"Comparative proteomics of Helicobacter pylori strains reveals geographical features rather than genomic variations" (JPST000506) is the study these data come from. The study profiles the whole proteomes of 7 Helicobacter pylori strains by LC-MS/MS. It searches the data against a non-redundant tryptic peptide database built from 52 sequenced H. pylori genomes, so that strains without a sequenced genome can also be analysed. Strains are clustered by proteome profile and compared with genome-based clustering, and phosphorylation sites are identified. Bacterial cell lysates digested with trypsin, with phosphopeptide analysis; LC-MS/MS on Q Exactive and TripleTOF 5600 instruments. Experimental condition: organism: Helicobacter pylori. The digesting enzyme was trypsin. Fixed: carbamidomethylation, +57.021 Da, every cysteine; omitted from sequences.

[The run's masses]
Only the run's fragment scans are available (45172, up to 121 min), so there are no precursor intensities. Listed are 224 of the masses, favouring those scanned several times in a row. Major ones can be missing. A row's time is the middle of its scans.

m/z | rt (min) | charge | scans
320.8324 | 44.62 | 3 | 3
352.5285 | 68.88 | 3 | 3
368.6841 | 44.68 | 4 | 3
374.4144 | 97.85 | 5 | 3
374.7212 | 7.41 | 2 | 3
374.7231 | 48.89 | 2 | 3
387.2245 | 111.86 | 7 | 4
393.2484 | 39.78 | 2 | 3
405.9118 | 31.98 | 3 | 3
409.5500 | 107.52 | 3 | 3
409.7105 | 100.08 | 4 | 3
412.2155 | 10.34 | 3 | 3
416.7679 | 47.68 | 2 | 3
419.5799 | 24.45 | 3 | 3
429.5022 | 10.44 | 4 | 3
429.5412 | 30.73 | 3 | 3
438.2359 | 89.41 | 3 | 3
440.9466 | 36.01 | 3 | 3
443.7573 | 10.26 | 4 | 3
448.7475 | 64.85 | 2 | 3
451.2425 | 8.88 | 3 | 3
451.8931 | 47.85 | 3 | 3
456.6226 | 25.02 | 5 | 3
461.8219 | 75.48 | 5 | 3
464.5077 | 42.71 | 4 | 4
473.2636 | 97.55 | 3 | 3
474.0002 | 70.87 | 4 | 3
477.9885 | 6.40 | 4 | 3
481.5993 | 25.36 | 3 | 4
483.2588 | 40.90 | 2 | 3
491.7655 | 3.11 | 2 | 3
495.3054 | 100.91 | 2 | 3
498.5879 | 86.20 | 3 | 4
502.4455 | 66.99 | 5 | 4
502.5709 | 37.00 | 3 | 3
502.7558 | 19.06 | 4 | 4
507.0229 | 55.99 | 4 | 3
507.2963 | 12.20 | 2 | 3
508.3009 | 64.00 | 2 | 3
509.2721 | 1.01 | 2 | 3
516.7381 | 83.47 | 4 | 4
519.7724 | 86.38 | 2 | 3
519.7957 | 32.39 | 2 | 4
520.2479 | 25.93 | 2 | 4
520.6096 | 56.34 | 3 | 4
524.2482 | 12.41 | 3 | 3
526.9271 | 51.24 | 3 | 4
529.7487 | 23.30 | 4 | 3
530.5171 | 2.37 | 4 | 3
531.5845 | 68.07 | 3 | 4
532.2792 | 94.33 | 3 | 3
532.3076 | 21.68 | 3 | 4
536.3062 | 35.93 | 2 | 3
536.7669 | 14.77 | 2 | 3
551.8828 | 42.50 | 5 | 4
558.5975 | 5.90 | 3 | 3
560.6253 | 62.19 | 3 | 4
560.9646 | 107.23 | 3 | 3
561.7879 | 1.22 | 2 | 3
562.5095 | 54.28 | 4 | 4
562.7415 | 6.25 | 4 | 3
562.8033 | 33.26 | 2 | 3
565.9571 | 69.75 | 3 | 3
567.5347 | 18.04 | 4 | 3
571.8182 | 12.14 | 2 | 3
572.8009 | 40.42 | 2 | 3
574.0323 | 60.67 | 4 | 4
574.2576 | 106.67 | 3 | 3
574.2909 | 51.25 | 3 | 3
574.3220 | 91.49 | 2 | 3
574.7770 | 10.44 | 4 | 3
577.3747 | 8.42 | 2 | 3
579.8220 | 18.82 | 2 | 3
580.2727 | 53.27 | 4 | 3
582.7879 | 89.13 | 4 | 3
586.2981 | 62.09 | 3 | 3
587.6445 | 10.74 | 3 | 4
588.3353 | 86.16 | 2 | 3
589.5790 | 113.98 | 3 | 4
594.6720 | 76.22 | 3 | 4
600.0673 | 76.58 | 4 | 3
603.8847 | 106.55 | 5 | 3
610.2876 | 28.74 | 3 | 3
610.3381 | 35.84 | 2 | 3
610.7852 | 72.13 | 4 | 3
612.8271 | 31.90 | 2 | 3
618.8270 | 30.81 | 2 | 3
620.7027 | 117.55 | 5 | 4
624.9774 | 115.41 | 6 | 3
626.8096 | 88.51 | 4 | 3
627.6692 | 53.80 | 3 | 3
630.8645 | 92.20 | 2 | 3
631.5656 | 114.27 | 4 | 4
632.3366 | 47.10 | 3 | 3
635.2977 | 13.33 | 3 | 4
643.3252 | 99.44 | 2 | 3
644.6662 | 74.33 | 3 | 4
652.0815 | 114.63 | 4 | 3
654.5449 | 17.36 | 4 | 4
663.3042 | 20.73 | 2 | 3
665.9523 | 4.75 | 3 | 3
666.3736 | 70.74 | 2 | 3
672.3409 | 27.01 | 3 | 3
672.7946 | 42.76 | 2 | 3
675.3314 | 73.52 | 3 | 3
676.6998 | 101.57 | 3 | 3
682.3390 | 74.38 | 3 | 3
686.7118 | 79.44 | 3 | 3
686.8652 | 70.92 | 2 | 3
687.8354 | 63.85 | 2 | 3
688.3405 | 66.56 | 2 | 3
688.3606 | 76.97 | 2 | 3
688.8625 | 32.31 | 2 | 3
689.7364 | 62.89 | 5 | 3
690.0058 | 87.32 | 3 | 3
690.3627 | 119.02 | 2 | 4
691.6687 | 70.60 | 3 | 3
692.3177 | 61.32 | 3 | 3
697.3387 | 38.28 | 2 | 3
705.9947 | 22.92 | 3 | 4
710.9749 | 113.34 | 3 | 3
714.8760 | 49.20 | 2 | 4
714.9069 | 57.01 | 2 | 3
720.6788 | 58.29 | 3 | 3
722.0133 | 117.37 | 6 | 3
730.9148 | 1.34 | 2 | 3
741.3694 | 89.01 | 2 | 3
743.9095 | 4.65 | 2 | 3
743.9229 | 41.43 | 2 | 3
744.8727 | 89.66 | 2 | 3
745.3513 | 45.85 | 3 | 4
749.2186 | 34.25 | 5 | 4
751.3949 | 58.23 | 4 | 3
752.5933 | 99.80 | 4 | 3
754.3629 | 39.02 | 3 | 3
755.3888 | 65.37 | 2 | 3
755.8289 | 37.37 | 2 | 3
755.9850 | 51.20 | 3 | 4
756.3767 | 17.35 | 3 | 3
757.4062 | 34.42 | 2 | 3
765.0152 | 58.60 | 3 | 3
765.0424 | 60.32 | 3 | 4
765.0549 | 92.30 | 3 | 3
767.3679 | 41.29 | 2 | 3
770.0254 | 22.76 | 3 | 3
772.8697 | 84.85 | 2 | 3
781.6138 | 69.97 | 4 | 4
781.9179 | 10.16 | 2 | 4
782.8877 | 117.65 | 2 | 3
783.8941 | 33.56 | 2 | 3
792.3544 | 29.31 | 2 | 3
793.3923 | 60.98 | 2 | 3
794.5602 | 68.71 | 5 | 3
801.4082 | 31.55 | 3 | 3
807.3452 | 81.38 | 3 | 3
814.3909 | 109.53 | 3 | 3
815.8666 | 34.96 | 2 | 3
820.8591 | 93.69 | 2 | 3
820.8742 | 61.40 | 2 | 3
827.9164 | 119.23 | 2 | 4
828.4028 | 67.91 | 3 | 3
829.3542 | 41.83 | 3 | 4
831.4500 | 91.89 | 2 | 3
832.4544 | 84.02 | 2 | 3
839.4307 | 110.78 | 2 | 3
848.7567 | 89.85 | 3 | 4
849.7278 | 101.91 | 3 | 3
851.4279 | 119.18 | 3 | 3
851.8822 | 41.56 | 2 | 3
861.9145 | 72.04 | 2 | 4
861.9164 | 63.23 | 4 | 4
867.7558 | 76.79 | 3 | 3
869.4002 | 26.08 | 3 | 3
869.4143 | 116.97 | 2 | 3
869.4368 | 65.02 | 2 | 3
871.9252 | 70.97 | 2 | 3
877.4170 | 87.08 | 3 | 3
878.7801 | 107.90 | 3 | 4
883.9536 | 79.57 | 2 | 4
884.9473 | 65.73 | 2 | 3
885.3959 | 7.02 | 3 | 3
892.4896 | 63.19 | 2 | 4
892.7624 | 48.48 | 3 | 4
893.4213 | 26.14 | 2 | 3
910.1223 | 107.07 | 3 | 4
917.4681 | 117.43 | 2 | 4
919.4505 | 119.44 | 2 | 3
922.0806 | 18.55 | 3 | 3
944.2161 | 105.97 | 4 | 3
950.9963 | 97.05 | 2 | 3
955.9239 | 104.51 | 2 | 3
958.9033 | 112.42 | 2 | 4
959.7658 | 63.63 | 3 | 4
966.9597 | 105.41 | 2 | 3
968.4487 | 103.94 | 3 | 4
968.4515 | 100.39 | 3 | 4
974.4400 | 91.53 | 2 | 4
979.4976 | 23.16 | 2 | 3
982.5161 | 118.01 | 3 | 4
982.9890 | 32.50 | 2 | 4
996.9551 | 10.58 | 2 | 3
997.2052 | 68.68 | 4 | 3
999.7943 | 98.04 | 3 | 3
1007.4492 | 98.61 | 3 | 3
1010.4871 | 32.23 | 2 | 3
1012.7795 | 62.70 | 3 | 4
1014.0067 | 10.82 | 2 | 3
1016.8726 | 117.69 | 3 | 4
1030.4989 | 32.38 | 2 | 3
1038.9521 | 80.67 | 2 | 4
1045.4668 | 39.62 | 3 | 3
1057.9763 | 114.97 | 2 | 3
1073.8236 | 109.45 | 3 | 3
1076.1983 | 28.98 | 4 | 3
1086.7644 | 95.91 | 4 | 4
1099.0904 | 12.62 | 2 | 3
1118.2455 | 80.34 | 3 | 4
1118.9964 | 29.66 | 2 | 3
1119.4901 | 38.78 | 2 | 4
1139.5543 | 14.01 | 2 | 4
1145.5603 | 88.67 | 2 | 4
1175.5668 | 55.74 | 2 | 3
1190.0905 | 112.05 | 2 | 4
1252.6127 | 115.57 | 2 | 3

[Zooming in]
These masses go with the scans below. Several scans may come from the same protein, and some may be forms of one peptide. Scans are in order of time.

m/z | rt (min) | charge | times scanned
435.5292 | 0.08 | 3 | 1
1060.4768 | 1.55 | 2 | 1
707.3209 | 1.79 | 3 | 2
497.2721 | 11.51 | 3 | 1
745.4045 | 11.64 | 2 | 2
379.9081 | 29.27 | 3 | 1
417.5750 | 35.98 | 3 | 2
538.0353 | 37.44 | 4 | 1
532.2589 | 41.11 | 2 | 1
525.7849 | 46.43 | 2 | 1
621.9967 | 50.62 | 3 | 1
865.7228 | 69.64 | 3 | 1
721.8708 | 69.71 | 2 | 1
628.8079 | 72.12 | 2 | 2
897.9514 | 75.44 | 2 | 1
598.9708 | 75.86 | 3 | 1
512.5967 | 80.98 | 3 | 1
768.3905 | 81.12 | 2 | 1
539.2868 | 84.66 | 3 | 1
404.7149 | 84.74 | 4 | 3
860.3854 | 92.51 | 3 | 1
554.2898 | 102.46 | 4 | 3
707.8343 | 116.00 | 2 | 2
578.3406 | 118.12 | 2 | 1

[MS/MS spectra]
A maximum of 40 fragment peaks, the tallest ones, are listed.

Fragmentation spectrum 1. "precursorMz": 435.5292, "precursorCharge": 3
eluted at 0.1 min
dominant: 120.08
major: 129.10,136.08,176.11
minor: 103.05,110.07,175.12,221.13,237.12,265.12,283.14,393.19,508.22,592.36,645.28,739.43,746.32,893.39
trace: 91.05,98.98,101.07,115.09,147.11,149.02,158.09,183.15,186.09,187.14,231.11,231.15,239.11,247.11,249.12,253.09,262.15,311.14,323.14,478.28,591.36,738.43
What it could be: {"FTYFTHDMSR": "99%"}
Protein: TonB-dependent receptor family protein (F7218_04630, A0A7K1P0Z6)
Matched peaks: immonium H 110.07, immonium F 120.08, immonium Y 136.08, y1-NH3 158.09, y1 175.12, a2 221.13, b2-H2O 231.11, TY-CO internal 237.12, TH internal 239.11, TY-H2O internal 247.11, b2 249.12, HD internal 253.09, y2 262.15, TY internal 265.12, YF-CO internal 283.14, YF internal 311.14, y5++ 323.14, y3 393.19, y4 508.22, y5 645.28, y6 746.32, y7 893.39

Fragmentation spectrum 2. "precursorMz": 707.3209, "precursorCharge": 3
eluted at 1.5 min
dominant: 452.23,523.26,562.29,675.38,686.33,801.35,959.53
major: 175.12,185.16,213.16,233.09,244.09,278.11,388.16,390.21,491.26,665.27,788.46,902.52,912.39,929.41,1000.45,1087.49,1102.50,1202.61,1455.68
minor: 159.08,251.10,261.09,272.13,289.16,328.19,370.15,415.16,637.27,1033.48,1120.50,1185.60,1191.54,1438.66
What it could be: {"YNSYHPGTLSAQDYAYNR": "99%"}
Protein: TonB-dependent receptor family protein (F7218_04630, A0A7K1P0Z6)
Matched peaks: GT internal 159.08, y1 175.12, SY-H2O internal 233.09, QD internal 244.09, SY internal 251.10, b2-NH3 261.09, y2-NH3 272.13, b2 278.11, y2 289.16, SYH-H2O internal 370.15, SYH internal 388.16, y3 452.23, y4 523.26, a5 637.27, b5 665.27, y5 686.33, y6 801.35, y7-NH3 912.39, y7 929.41, y8 1000.45, b9 1033.48, y9 1087.49, b10-H2O 1102.50, b10 1120.50, b11 1191.54, y13-NH3 1438.66, y13 1455.68
Likely co-fragmented peptide: VLDQGNIIATSAGR (2+), giving b2 213.16, b3 328.19, y4 390.21, y5 491.26, y6 562.29, y7 675.38, y8 788.46, y10 959.53, y12 1202.61

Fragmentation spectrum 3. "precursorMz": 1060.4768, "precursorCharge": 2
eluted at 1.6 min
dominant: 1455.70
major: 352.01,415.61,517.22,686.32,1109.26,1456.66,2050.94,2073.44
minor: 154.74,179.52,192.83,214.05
What it could be: {"YNSYHPGTLSAQDYAYNR": "60%"}
Protein: TonB-dependent receptor family protein (F7218_04630, A0A7K1P0Z6), if the peptide is right
Matched peaks: y5 686.32, y13 1455.70

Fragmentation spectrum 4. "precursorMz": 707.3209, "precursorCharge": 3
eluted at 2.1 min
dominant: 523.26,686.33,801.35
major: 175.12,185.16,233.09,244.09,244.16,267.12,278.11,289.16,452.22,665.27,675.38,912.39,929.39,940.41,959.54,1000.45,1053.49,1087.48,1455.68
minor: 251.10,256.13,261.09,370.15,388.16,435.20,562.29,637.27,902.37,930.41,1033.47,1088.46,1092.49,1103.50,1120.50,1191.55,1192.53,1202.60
Same precursor as scan 2. Recurring here: scan 2's y2, y3, y4, y5, y6, y8, y9 and y13.
What it could be: {"YNSYHPGTLSAQDYAYNR": "99%"}
Protein: TonB-dependent receptor family protein (F7218_04630, A0A7K1P0Z6)
Matched peaks: y1 175.12, SY-H2O internal 233.09, QD internal 244.09, SY internal 251.10, PGT internal 256.13, b2-NH3 261.09, b2 278.11, y2 289.16, SYH-H2O internal 370.15, SYH internal 388.16, y3-NH3 435.20, y3 452.22, y4 523.26, a5 637.27, b5 665.27, y5 686.33, y6 801.35, b8-H2O 902.37, y7-NH3 912.39, y8 1000.45, b9 1033.47, y9 1087.48, b10 1120.50, b11 1191.55, y13 1455.68

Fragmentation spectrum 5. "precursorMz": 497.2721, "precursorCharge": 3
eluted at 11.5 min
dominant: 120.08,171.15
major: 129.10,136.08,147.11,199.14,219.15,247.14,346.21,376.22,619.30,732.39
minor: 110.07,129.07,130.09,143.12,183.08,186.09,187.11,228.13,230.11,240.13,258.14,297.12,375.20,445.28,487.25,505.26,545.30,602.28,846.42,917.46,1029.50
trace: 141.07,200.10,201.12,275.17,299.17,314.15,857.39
What it could be: {"VVFVQANLNETQK": "99%"}
Protein: a variant or close relative of UDP-glucose 4-epimerase (AM496_02940, A0ABD4B601)
Matched peaks: immonium F 120.08, y1-H2O 129.10, y1-NH3 130.09, y1 147.11, a2 171.15, AN internal 186.09, b2 199.14, QA internal 200.10, VF-CO internal 219.15, VQ internal 228.13, TQ internal 230.11, VF internal 247.14, y2-NH3 258.14, y2 275.17, VQA internal 299.17, QAN internal 314.15, b3 346.21, FVQ internal 375.20, y3 376.22, b4 445.28, y4-H2O 487.25, y4 505.26, y5-NH3 602.28, y5 619.30, y6 732.39, y7 846.42, y8 917.46

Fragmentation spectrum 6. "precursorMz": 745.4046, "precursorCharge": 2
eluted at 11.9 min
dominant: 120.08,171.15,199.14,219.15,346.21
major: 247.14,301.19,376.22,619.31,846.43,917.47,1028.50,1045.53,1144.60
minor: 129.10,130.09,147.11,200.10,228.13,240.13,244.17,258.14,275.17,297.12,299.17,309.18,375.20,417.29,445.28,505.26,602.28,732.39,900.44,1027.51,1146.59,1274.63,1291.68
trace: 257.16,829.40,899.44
Same neutral mass as scan 5, in a different charge state and at about the same time. Recurring here: scan 5's y1, y2, y3, y4, y5, y6, y7 and y8.
What it could be: {"VVFVQANLNETQK": "99%"}
Protein: a variant or close relative of UDP-glucose 4-epimerase (AM496_02940, A0ABD4B601)
Matched peaks: immonium F 120.08, y1-H2O 129.10, y1-NH3 130.09, y1 147.11, a2 171.15, b2 199.14, QA internal 200.10, VF-CO internal 219.15, VQ internal 228.13, VF internal 247.14, y2-H2O 257.16, y2-NH3 258.14, y2 275.17, VQA internal 299.17, b3 346.21, FVQ internal 375.20, y3 376.22, a4 417.29, b4 445.28, y4 505.26, y5-NH3 602.28, y5 619.31, y6 732.39, y7 846.43, y8-NH3 900.44, y8 917.47, y9-H2O 1027.51, y9-NH3 1028.50, y9 1045.53, y10 1144.60, y11 1291.68

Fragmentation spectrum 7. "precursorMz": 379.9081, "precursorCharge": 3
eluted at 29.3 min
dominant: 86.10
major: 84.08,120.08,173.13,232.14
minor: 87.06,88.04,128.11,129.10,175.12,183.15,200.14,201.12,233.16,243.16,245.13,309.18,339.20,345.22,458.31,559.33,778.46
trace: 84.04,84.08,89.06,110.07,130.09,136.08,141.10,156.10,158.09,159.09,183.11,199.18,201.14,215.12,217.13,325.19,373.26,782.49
What it could be: {"NLKPLNLIGR": "99%"}
Protein: Dihydrofolate synthase/folylpolyglutamate synthase (RGC53_03910, A0AAW8XCW2)
Matched peaks: immonium K-NH3 84.08, immonium L/I 86.10, a1 87.06, y1-NH3 158.09, y1 175.12, a2 200.14, y2-NH3 215.12, y2 232.14, PLN internal 325.19, b3-NH3 339.20, y3 345.22, y4 458.31, y7 782.49

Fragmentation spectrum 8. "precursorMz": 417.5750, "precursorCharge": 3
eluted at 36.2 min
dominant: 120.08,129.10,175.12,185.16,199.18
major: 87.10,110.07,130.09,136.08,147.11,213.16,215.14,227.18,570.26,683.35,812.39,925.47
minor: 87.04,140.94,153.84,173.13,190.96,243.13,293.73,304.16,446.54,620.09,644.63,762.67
What it could be: {"VLILELHEER": "99%"}
Protein: Dihydrofolate synthase/folylpolyglutamate synthase (RGC53_03910, A0AAW8XCW2)
Matched peaks: immonium H 110.07, y1 175.12, a2 185.16, LI-CO internal 199.18, b2 213.16, LE-CO internal 215.14, LI internal 227.18, LE internal 243.13, y2 304.16, y4 570.26, y5 683.35, y6 812.39, y7 925.47

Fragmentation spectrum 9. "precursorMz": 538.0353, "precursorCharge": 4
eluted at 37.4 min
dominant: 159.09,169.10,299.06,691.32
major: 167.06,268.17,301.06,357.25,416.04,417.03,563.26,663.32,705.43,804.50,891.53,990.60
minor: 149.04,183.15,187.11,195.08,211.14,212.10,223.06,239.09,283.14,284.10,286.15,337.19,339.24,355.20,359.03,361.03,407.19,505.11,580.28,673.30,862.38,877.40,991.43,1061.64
What it could be: {"ERYNQWNPAVSVGYKPIK": "99%"}
Protein: TonB-dependent receptor family protein (F7218_04630, A0A7K1P0Z6)
Matched peaks: immonium W 159.09, PA internal 169.10, PI-CO internal 183.15, VS internal 187.11, PI internal 211.14, NP internal 212.10, PAV internal 268.17, NPA internal 283.14, b2 286.15, y3-H2O 339.24, PAVS internal 355.20, y3 357.25, SVGY internal 407.19, b4 563.26, a5 663.32, b5-H2O 673.30, b5 691.32, y6 705.43, y7 804.50, b6 877.40, y8 891.53, y9 990.60, b7 991.43, y10 1061.64

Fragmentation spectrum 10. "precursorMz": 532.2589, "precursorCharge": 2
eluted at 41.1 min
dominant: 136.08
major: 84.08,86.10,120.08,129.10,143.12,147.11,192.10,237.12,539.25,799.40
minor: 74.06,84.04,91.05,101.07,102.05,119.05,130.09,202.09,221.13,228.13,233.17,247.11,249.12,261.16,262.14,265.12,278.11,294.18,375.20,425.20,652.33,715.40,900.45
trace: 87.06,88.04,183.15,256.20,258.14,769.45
What it could be: {"YTFLNYDK": "99%"}
Protein: TonB-dependent receptor family protein (F7218_04630, A0A7K1P0Z6)
Matched peaks: immonium T 74.06, immonium K-NH3 84.08, immonium L/I 86.10, immonium N 87.06, immonium D 88.04, immonium F 120.08, y1-H2O 129.10, y1-NH3 130.09, immonium Y 136.08, y1 147.11, TF-CO internal 221.13, LN internal 228.13, FL-CO internal 233.17, a2 237.12, b2-H2O 247.11, TF internal 249.12, FL internal 261.16, y2 262.14, b2 265.12, NY internal 278.11, FLN internal 375.20, y3 425.20, y4 539.25, y5 652.33, y6 799.40, y7 900.45

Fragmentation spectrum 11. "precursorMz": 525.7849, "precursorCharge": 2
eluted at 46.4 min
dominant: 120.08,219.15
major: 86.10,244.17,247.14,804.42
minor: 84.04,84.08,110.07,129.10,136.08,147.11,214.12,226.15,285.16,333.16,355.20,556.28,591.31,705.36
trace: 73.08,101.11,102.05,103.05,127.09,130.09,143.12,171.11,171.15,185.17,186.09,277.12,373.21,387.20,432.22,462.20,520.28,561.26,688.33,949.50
What it could be: {"FVVNAFEPK": "99%"}
Protein: TonB-dependent receptor family protein (F7218_04630, A0A7K1P0Z6)
Matched peaks: immonium E-H2O 84.04, immonium K-NH3 84.08, immonium K 101.11, immonium E 102.05, immonium F 120.08, y1-H2O 129.10, y1-NH3 130.09, y1 147.11, NA internal 186.09, VN internal 214.12, a2 219.15, y2-H2O 226.15, y2 244.17, b2 247.14, FE internal 277.12, VNA internal 285.16, NAF internal 333.16, y3-H2O 355.20, y3 373.21, VNAF internal 432.22, NAFE internal 462.20, y4 520.28, y5 591.31, y6-NH3 688.33, y6 705.36, y7 804.42

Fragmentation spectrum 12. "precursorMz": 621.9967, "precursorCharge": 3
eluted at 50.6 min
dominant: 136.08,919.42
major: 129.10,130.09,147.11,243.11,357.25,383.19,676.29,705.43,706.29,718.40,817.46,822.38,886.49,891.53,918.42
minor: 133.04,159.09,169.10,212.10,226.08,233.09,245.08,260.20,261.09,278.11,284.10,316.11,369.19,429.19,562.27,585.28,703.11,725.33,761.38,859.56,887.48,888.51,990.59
Against scan 9, this peptide measures about 285.14 Da lighter. Shared peaks include that scan's y3, y6, y8 and y9. Moved by the same mass: scan 9's b4 to 278.11 (b2 here), b7 to 706.29 (b5 here).
What it could be: {"YNQWNPAVSVGYKPIK": "99%"}
Protein: TonB-dependent receptor family protein (F7218_04630, A0A7K1P0Z6)
Matched peaks: y1-H2O 129.10, y1-NH3 130.09, immonium Y 136.08, y1 147.11, immonium W 159.09, y2 260.20, b2-NH3 261.09, b2 278.11, y3 357.25, NQW internal 429.19, y6 705.43, b5 706.29, y8 891.53, y9 990.59

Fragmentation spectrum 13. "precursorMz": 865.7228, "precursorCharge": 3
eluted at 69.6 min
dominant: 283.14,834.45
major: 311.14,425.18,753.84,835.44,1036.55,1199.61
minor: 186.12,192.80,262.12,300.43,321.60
What it could be: {"YFNVAGACM(ox)HNDYTTPYTLGQR": "60%"}
Protein: UDP-glucose 4-epimerase (AM496_02940, A0ABD4B601), if the peptide is right
Matched peaks: FN internal 262.12, a2 283.14, b2 311.14, b3 425.18, y7 834.45, y9 1036.55, y10 1199.61

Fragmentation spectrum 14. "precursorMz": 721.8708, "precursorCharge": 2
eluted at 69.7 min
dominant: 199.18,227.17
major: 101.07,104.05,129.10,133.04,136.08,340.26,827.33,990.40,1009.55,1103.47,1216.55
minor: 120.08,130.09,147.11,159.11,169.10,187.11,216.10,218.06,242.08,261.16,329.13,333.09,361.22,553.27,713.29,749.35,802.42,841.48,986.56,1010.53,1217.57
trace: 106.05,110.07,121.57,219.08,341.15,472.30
What it could be: {"IILIYNCYQDK": "99%"}
Protein: Dihydrofolate synthase/folylpolyglutamate synthase (RGC53_03910, A0AAW8XCW2)
Matched peaks: immonium Q 101.07, y1-H2O 129.10, y1-NH3 130.09, immonium C(cam) 133.04, immonium Y 136.08, y1 147.11, a2 199.18, b2 227.17, b3 340.26, y4 553.27, y5 713.29, y6 827.33, y7 990.40, y8 1103.47, y9 1216.55

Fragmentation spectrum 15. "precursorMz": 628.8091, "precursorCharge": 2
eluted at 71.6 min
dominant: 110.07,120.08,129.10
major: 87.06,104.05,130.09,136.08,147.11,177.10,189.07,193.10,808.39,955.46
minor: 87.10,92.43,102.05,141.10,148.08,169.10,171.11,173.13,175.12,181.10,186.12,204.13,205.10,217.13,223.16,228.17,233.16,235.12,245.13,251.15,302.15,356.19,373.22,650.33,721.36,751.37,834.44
What it could be: {"MGIFGTNYPTR": "99%"}
Protein: UDP-glucose 4-epimerase (AM496_02940, A0ABD4B601)
Matched peaks: immonium N 87.06, immonium M 104.05, immonium F 120.08, immonium Y 136.08, y1 175.12, b2 189.07, b3 302.15, y3-NH3 356.19, y3 373.22, y5 650.33, y6 751.37, y7 808.39, y8 955.46

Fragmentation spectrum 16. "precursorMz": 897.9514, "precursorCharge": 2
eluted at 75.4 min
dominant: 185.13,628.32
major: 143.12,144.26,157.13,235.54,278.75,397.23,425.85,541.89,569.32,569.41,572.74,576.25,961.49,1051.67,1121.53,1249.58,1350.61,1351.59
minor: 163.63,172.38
What it could be: {"ALLFTGACGYIGSHTAR": "90%"}
Protein: UDP-glucose 4-epimerase (AM496_02940, A0ABD4B601)
Matched peaks: a2 157.13, b2 185.13, y6 628.32, y9 961.49, y10 1121.53, y12 1249.58, y13 1350.61

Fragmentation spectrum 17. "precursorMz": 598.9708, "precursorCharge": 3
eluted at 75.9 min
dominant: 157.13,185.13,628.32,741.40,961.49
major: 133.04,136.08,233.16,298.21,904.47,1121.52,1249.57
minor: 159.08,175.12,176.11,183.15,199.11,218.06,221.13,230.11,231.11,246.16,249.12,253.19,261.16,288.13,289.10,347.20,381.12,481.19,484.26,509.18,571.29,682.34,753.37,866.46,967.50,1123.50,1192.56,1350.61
The same neutral mass as scan 16, in a different charge state and at about the same time. The peaks in common include that scan's b2, y6, y9, y10, y12 and y13.
What it could be: {"ALLFTGACGYIGSHTAR": "99%"}
Protein: UDP-glucose 4-epimerase (AM496_02940, A0ABD4B601)
Matched peaks: immonium C(cam) 133.04, immonium Y 136.08, a2 157.13, TG internal 159.08, y1 175.12, b2 185.13, CG internal 218.06, FT-CO internal 221.13, TGA internal 230.11, FT-H2O internal 231.11, LF-CO internal 233.16, y2 246.16, FT internal 249.12, LF internal 261.16, GAC internal 289.10, b3 298.21, y3 347.20, CGY internal 381.12, y4 484.26, y5 571.29, y6 628.32, y7 741.40, y8 904.47, y9 961.49, y10 1121.52, y11 1192.56, y12 1249.57, y13 1350.61

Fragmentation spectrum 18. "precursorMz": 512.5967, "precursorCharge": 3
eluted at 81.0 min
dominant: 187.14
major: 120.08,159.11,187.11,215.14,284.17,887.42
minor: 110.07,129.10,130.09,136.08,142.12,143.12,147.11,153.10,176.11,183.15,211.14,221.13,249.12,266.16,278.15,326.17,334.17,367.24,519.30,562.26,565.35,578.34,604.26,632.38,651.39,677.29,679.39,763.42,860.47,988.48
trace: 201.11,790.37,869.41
What it could be: {"TLSVFTPIDYDHK": "99%"}
Protein: Dihydrofolate synthase/folylpolyglutamate synthase (RGC53_03910, A0AAW8XCW2)
Matched peaks: immonium H 110.07, immonium F 120.08, y1-H2O 129.10, y1-NH3 130.09, immonium Y 136.08, y1 147.11, SV-CO internal 159.11, PI-CO internal 183.15, SV internal 187.11, a2 187.14, PI internal 211.14, b2 215.14, FT-CO internal 221.13, FT internal 249.12, y2-H2O 266.16, y2 284.17, PID internal 326.17, SVF internal 334.17, y4 562.26, PIDYD internal 604.26, y5 677.29, y6 790.37, y7-H2O 869.41, y7 887.42, y8 988.48

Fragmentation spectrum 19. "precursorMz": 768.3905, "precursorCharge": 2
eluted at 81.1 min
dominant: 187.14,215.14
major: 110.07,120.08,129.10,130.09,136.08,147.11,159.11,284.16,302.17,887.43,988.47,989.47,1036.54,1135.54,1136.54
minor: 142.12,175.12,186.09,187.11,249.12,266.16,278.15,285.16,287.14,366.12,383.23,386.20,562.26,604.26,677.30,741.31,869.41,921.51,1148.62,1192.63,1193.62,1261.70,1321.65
Same neutral mass as scan 18, in a different charge state and at about the same time. The peaks in common include scan 18's b2, y1, y4, y5, y7 and y8.
What it could be: {"TLSVFTPIDYDHK": "99%"}
Protein: Dihydrofolate synthase/folylpolyglutamate synthase (RGC53_03910, A0AAW8XCW2)
Matched peaks: immonium H 110.07, immonium F 120.08, y1-H2O 129.10, y1-NH3 130.09, immonium Y 136.08, y1 147.11, SV-CO internal 159.11, SV internal 187.11, a2 187.14, b2 215.14, FT internal 249.12, y2-H2O 266.16, b3-H2O 284.16, b3 302.17, b4-H2O 383.23, y4 562.26, PIDYD internal 604.26, y5 677.30, y7-H2O 869.41, y7 887.43, y8 988.47, y8 13C 989.47, y9 1135.54, y9 13C 1136.54, y11 1321.65

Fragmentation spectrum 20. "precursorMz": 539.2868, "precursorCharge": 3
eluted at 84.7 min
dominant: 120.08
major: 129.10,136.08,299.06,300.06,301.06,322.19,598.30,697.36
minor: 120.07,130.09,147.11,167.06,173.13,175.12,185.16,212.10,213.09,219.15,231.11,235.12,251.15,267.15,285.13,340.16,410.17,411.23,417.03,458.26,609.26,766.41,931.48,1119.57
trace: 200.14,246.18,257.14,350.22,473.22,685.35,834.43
What it could be: {"VLHFTSPHVFEFR": "99%"}
Protein: Dihydrofolate synthase/folylpolyglutamate synthase (RGC53_03910, A0AAW8XCW2)
Matched peaks: immonium F 120.08, y1 175.12, a2 185.16, PH internal 235.12, LH internal 251.15, HF-CO internal 257.14, HF internal 285.13, y2 322.19, b3 350.22, HFTS internal 473.22, y4 598.30, y5 697.36, y6 834.43, y7 931.48, y9 1119.57

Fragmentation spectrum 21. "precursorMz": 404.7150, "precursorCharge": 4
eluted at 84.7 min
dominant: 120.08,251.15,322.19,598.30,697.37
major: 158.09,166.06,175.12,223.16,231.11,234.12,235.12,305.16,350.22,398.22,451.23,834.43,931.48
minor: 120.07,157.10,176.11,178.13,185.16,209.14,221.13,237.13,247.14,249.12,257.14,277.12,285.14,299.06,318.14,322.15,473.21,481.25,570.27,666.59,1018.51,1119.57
Same neutral mass as scan 20, in a different charge state and at about the same time. Recurring here: scan 20's b3, y1, y2, y4, y5, y6, y7 and y9.
What it could be: {"VLHFTSPHVFEFR": "99%"}
Protein: Dihydrofolate synthase/folylpolyglutamate synthase (RGC53_03910, A0AAW8XCW2)
Matched peaks: immonium F 120.08, y1-NH3 158.09, y1 175.12, a2 185.16, HV-CO internal 209.14, FT-CO internal 221.13, LH-CO internal 223.16, FT-H2O internal 231.11, PH internal 235.12, HV internal 237.13, VF internal 247.14, FT internal 249.12, LH internal 251.15, HF-CO internal 257.14, FE internal 277.12, HF internal 285.14, y2-NH3 305.16, SPH internal 322.15, y2 322.19, b3 350.22, LHF internal 398.22, y3 451.23, HFTS internal 473.21, b12+++ 481.25, y4 598.30, y5 697.37, y6 834.43, y7 931.48, y8 1018.51, y9 1119.57

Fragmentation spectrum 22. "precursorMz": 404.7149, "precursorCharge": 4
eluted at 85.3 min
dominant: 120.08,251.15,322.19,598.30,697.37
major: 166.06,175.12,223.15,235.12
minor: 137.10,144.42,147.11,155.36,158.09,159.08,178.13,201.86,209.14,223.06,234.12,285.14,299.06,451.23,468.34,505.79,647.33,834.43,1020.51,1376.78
Same precursor as scan 21. The peaks in common include that scan's y1, y2, y3, y4, y5 and y6.
What it could be: {"VLHFTSPHVFEFR": "99%"}
Protein: Dihydrofolate synthase/folylpolyglutamate synthase (RGC53_03910, A0AAW8XCW2)
Matched peaks: immonium F 120.08, y1-NH3 158.09, y1 175.12, LH-CO internal 223.15, PH internal 235.12, LH internal 251.15, HF internal 285.14, y2 322.19, y3 451.23, y4 598.30, y5 697.37, y6 834.43

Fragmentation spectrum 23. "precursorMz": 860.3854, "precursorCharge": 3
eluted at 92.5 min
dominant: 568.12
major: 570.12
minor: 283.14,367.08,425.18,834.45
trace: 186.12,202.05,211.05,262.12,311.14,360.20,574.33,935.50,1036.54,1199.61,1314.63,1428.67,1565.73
What it could be: {"YFNVAGACMHNDYTTPYTLGQR": "99%"}
Protein: UDP-glucose 4-epimerase (AM496_02940, A0ABD4B601)
Matched peaks: a2 283.14, b2 311.14, y3 360.20, b3 425.18, y5 574.33, y7 834.45, y8 935.50, y9 1036.54, y10 1199.61, y11 1314.63, y12 1428.67, y13 1565.73

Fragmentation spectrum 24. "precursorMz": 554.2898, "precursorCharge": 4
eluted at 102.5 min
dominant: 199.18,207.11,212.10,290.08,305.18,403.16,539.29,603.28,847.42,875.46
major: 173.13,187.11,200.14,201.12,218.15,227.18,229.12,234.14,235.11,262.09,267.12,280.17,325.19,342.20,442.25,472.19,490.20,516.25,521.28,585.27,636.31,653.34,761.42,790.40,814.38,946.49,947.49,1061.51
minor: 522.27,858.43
What it could be: {"CELLSPNILIDVGHNPHSAK": "99%"}
Protein: Dihydrofolate synthase/folylpolyglutamate synthase (RGC53_03910, A0AAW8XCW2)
Matched peaks: LL-CO internal 199.18, y2-H2O 200.14, y2-NH3 201.12, PN internal 212.10, y2 218.15, LL internal 227.18, ID internal 229.12, a2 262.09, b2 290.08, y3 305.18, PNI internal 325.19, LID internal 342.20, b3 403.16, y4 442.25, b4 516.25, y5-H2O 521.28, y5-NH3 522.27, y5 539.29, b5-H2O 585.27, b5 603.28, y6-NH3 636.31, y6 653.34, y7 790.40, b7 814.38, y8 847.42, y9 946.49, y9 13C 947.49, y10 1061.51

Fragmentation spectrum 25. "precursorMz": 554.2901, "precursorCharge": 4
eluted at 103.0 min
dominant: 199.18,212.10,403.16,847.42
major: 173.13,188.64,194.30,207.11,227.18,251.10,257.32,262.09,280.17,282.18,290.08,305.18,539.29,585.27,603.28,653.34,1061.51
Same precursor as scan 24. Recurring here: scan 24's b2, b3, b5, y3, y5, y6, y8 and y10.
What it could be: {"CELLSPNILIDVGHNPHSAK": "90%"}
Protein: Dihydrofolate synthase/folylpolyglutamate synthase (RGC53_03910, A0AAW8XCW2)
Matched peaks: LL-CO internal 199.18, PN internal 212.10, LL internal 227.18, a2 262.09, b2 290.08, y3 305.18, b3 403.16, y5 539.29, b5-H2O 585.27, b5 603.28, y6 653.34, y8 847.42, y10 1061.51

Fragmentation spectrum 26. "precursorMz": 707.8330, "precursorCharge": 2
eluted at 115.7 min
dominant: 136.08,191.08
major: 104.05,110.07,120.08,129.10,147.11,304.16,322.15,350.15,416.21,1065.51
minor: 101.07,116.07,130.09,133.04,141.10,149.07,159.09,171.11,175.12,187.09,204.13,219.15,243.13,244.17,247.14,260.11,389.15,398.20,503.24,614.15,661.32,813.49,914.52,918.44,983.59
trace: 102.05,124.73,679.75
What it could be: {"YWFSGIGTSPN(deam)GK": "95%"}
Protein: TonB-dependent receptor family protein (F7218_04630, A0A7K1P0Z6)
Matched peaks: immonium F 120.08, y1-H2O 129.10, y1-NH3 130.09, immonium Y 136.08, y1 147.11, immonium W 159.09, GI internal 171.11, y2 204.13, a2 322.15, b2 350.15, y4-H2O 398.20, y4 416.21, y5 503.24, y7 661.32, y10 918.44, y11 1065.51

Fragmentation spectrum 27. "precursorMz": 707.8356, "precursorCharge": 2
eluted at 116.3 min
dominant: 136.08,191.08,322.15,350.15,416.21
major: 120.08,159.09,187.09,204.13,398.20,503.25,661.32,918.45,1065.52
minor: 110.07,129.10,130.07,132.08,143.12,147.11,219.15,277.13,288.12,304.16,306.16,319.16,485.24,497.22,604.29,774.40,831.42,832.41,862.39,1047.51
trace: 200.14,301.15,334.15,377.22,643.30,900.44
The same precursor as scan 26. Recurring here: scan 26's b2, y1, y2, y4, y5, y7, y10 and y11.
What it could be: {"YWFSGIGTSPN(deam)GK": "99%"}
Protein: TonB-dependent receptor family protein (F7218_04630, A0A7K1P0Z6)
Matched peaks: immonium F 120.08, y1-H2O 129.10, immonium Y 136.08, y1 147.11, immonium W 159.09, y2 204.13, y3-H2O 301.15, WF-CO internal 306.16, y3 319.16, a2 322.15, WF internal 334.15, b2 350.15, y4-H2O 398.20, y4 416.21, y5-H2O 485.24, b3 497.22, y5 503.25, y6 604.29, y7-H2O 643.30, y7 661.32, y8 774.40, y9 831.42, y10-H2O 900.44, y10 918.45, y11-H2O 1047.51, y11 1065.52

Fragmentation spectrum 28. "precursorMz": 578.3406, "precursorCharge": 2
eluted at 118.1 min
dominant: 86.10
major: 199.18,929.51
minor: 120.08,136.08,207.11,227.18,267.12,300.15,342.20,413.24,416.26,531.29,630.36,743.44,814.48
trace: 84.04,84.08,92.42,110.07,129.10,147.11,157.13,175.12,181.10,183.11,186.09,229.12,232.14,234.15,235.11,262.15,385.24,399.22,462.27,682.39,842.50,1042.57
What it could be: {"IIDAIVDAIGR": "99%"}
Protein: NADH-quinone oxidoreductase subunit L (C2842_06595, A0AAC8N328)
Matched peaks: immonium L/I 86.10, y1 175.12, a2 199.18, b2 227.18, ID internal 229.12, y2 232.14, IDA internal 300.15, b3 342.20, a4 385.24, y8-NH3++ 399.22, b4 413.24, y4 416.26, y5 531.29, y6 630.36, y7 743.44, y8 814.48, y9 929.51, y10 1042.57

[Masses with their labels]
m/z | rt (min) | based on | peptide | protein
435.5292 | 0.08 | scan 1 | FTYFTHDMSR | TonB-dependent receptor family protein (A0A7K1P0Z6)
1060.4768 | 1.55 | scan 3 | YNSYHPGTLSAQDYAYNR (uncertain) | TonB-dependent receptor family protein (A0A7K1P0Z6), if the peptide is right
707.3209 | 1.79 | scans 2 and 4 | YNSYHPGTLSAQDYAYNR | TonB-dependent receptor family protein (A0A7K1P0Z6)
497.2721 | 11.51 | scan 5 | VVFVQANLNETQK | a variant or close relative of UDP-glucose 4-epimerase (A0ABD4B601)
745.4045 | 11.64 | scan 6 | VVFVQANLNETQK | a variant or close relative of UDP-glucose 4-epimerase (A0ABD4B601)
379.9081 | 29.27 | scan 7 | NLKPLNLIGR | Dihydrofolate synthase/folylpolyglutamate synthase (A0AAW8XCW2)
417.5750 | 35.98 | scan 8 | VLILELHEER | Dihydrofolate synthase/folylpolyglutamate synthase (A0AAW8XCW2)
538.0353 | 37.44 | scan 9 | ERYNQWNPAVSVGYKPIK | TonB-dependent receptor family protein (A0A7K1P0Z6)
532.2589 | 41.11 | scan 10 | YTFLNYDK | TonB-dependent receptor family protein (A0A7K1P0Z6)
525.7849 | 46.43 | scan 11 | FVVNAFEPK | TonB-dependent receptor family protein (A0A7K1P0Z6)
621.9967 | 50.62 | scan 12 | YNQWNPAVSVGYKPIK | TonB-dependent receptor family protein (A0A7K1P0Z6)
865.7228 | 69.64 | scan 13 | YFNVAGACM(ox)HNDYTTPYTLGQR (uncertain) | UDP-glucose 4-epimerase (A0ABD4B601), if the peptide is right
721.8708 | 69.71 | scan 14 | IILIYNCYQDK | Dihydrofolate synthase/folylpolyglutamate synthase (A0AAW8XCW2)
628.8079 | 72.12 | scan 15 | MGIFGTNYPTR | UDP-glucose 4-epimerase (A0ABD4B601)
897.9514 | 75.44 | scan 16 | ALLFTGACGYIGSHTAR | UDP-glucose 4-epimerase (A0ABD4B601)
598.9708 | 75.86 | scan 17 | ALLFTGACGYIGSHTAR | UDP-glucose 4-epimerase (A0ABD4B601)
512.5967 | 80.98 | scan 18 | TLSVFTPIDYDHK | Dihydrofolate synthase/folylpolyglutamate synthase (A0AAW8XCW2)
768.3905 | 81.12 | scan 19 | TLSVFTPIDYDHK | Dihydrofolate synthase/folylpolyglutamate synthase (A0AAW8XCW2)
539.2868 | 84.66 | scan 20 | VLHFTSPHVFEFR | Dihydrofolate synthase/folylpolyglutamate synthase (A0AAW8XCW2)
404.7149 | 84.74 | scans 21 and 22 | VLHFTSPHVFEFR | Dihydrofolate synthase/folylpolyglutamate synthase (A0AAW8XCW2)
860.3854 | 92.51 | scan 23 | YFNVAGACMHNDYTTPYTLGQR | UDP-glucose 4-epimerase (A0ABD4B601)
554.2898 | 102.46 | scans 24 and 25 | CELLSPNILIDVGHNPHSAK | Dihydrofolate synthase/folylpolyglutamate synthase (A0AAW8XCW2)
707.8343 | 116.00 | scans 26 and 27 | YWFSGIGTSPN(deam)GK | TonB-dependent receptor family protein (A0A7K1P0Z6)
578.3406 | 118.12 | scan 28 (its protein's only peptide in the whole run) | IIDAIVDAIGR | NADH-quinone oxidoreductase subunit L (A0AAC8N328) (rests on one peptide)

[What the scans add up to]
- Scans 1, 2, 4, 9, 10, 11, 12, 26 and 27: 7 peptides of TonB-dependent receptor family protein (F7218_04630, A0A7K1P0Z6). These scans cover residues 286-303, 341-350, 407-415, 493-500, 517-534 and 762-774 of its 790 residues. Scan 3 may belong here too.
- Scans 5, 6, 15, 16, 17 and 23: 4 peptides of UDP-glucose 4-epimerase (AM496_02940, A0ABD4B601) or of its close relatives. Scan 13 may belong here too.
- Scans 7, 8, 14, 18, 19, 20, 21, 22, 24 and 25: 6 peptides of Dihydrofolate synthase/folylpolyglutamate synthase (RGC53_03910, A0AAW8XCW2). These scans cover residues 76-88, 158-170, 265-294, 308-318 and 334-343 of its 394 residues.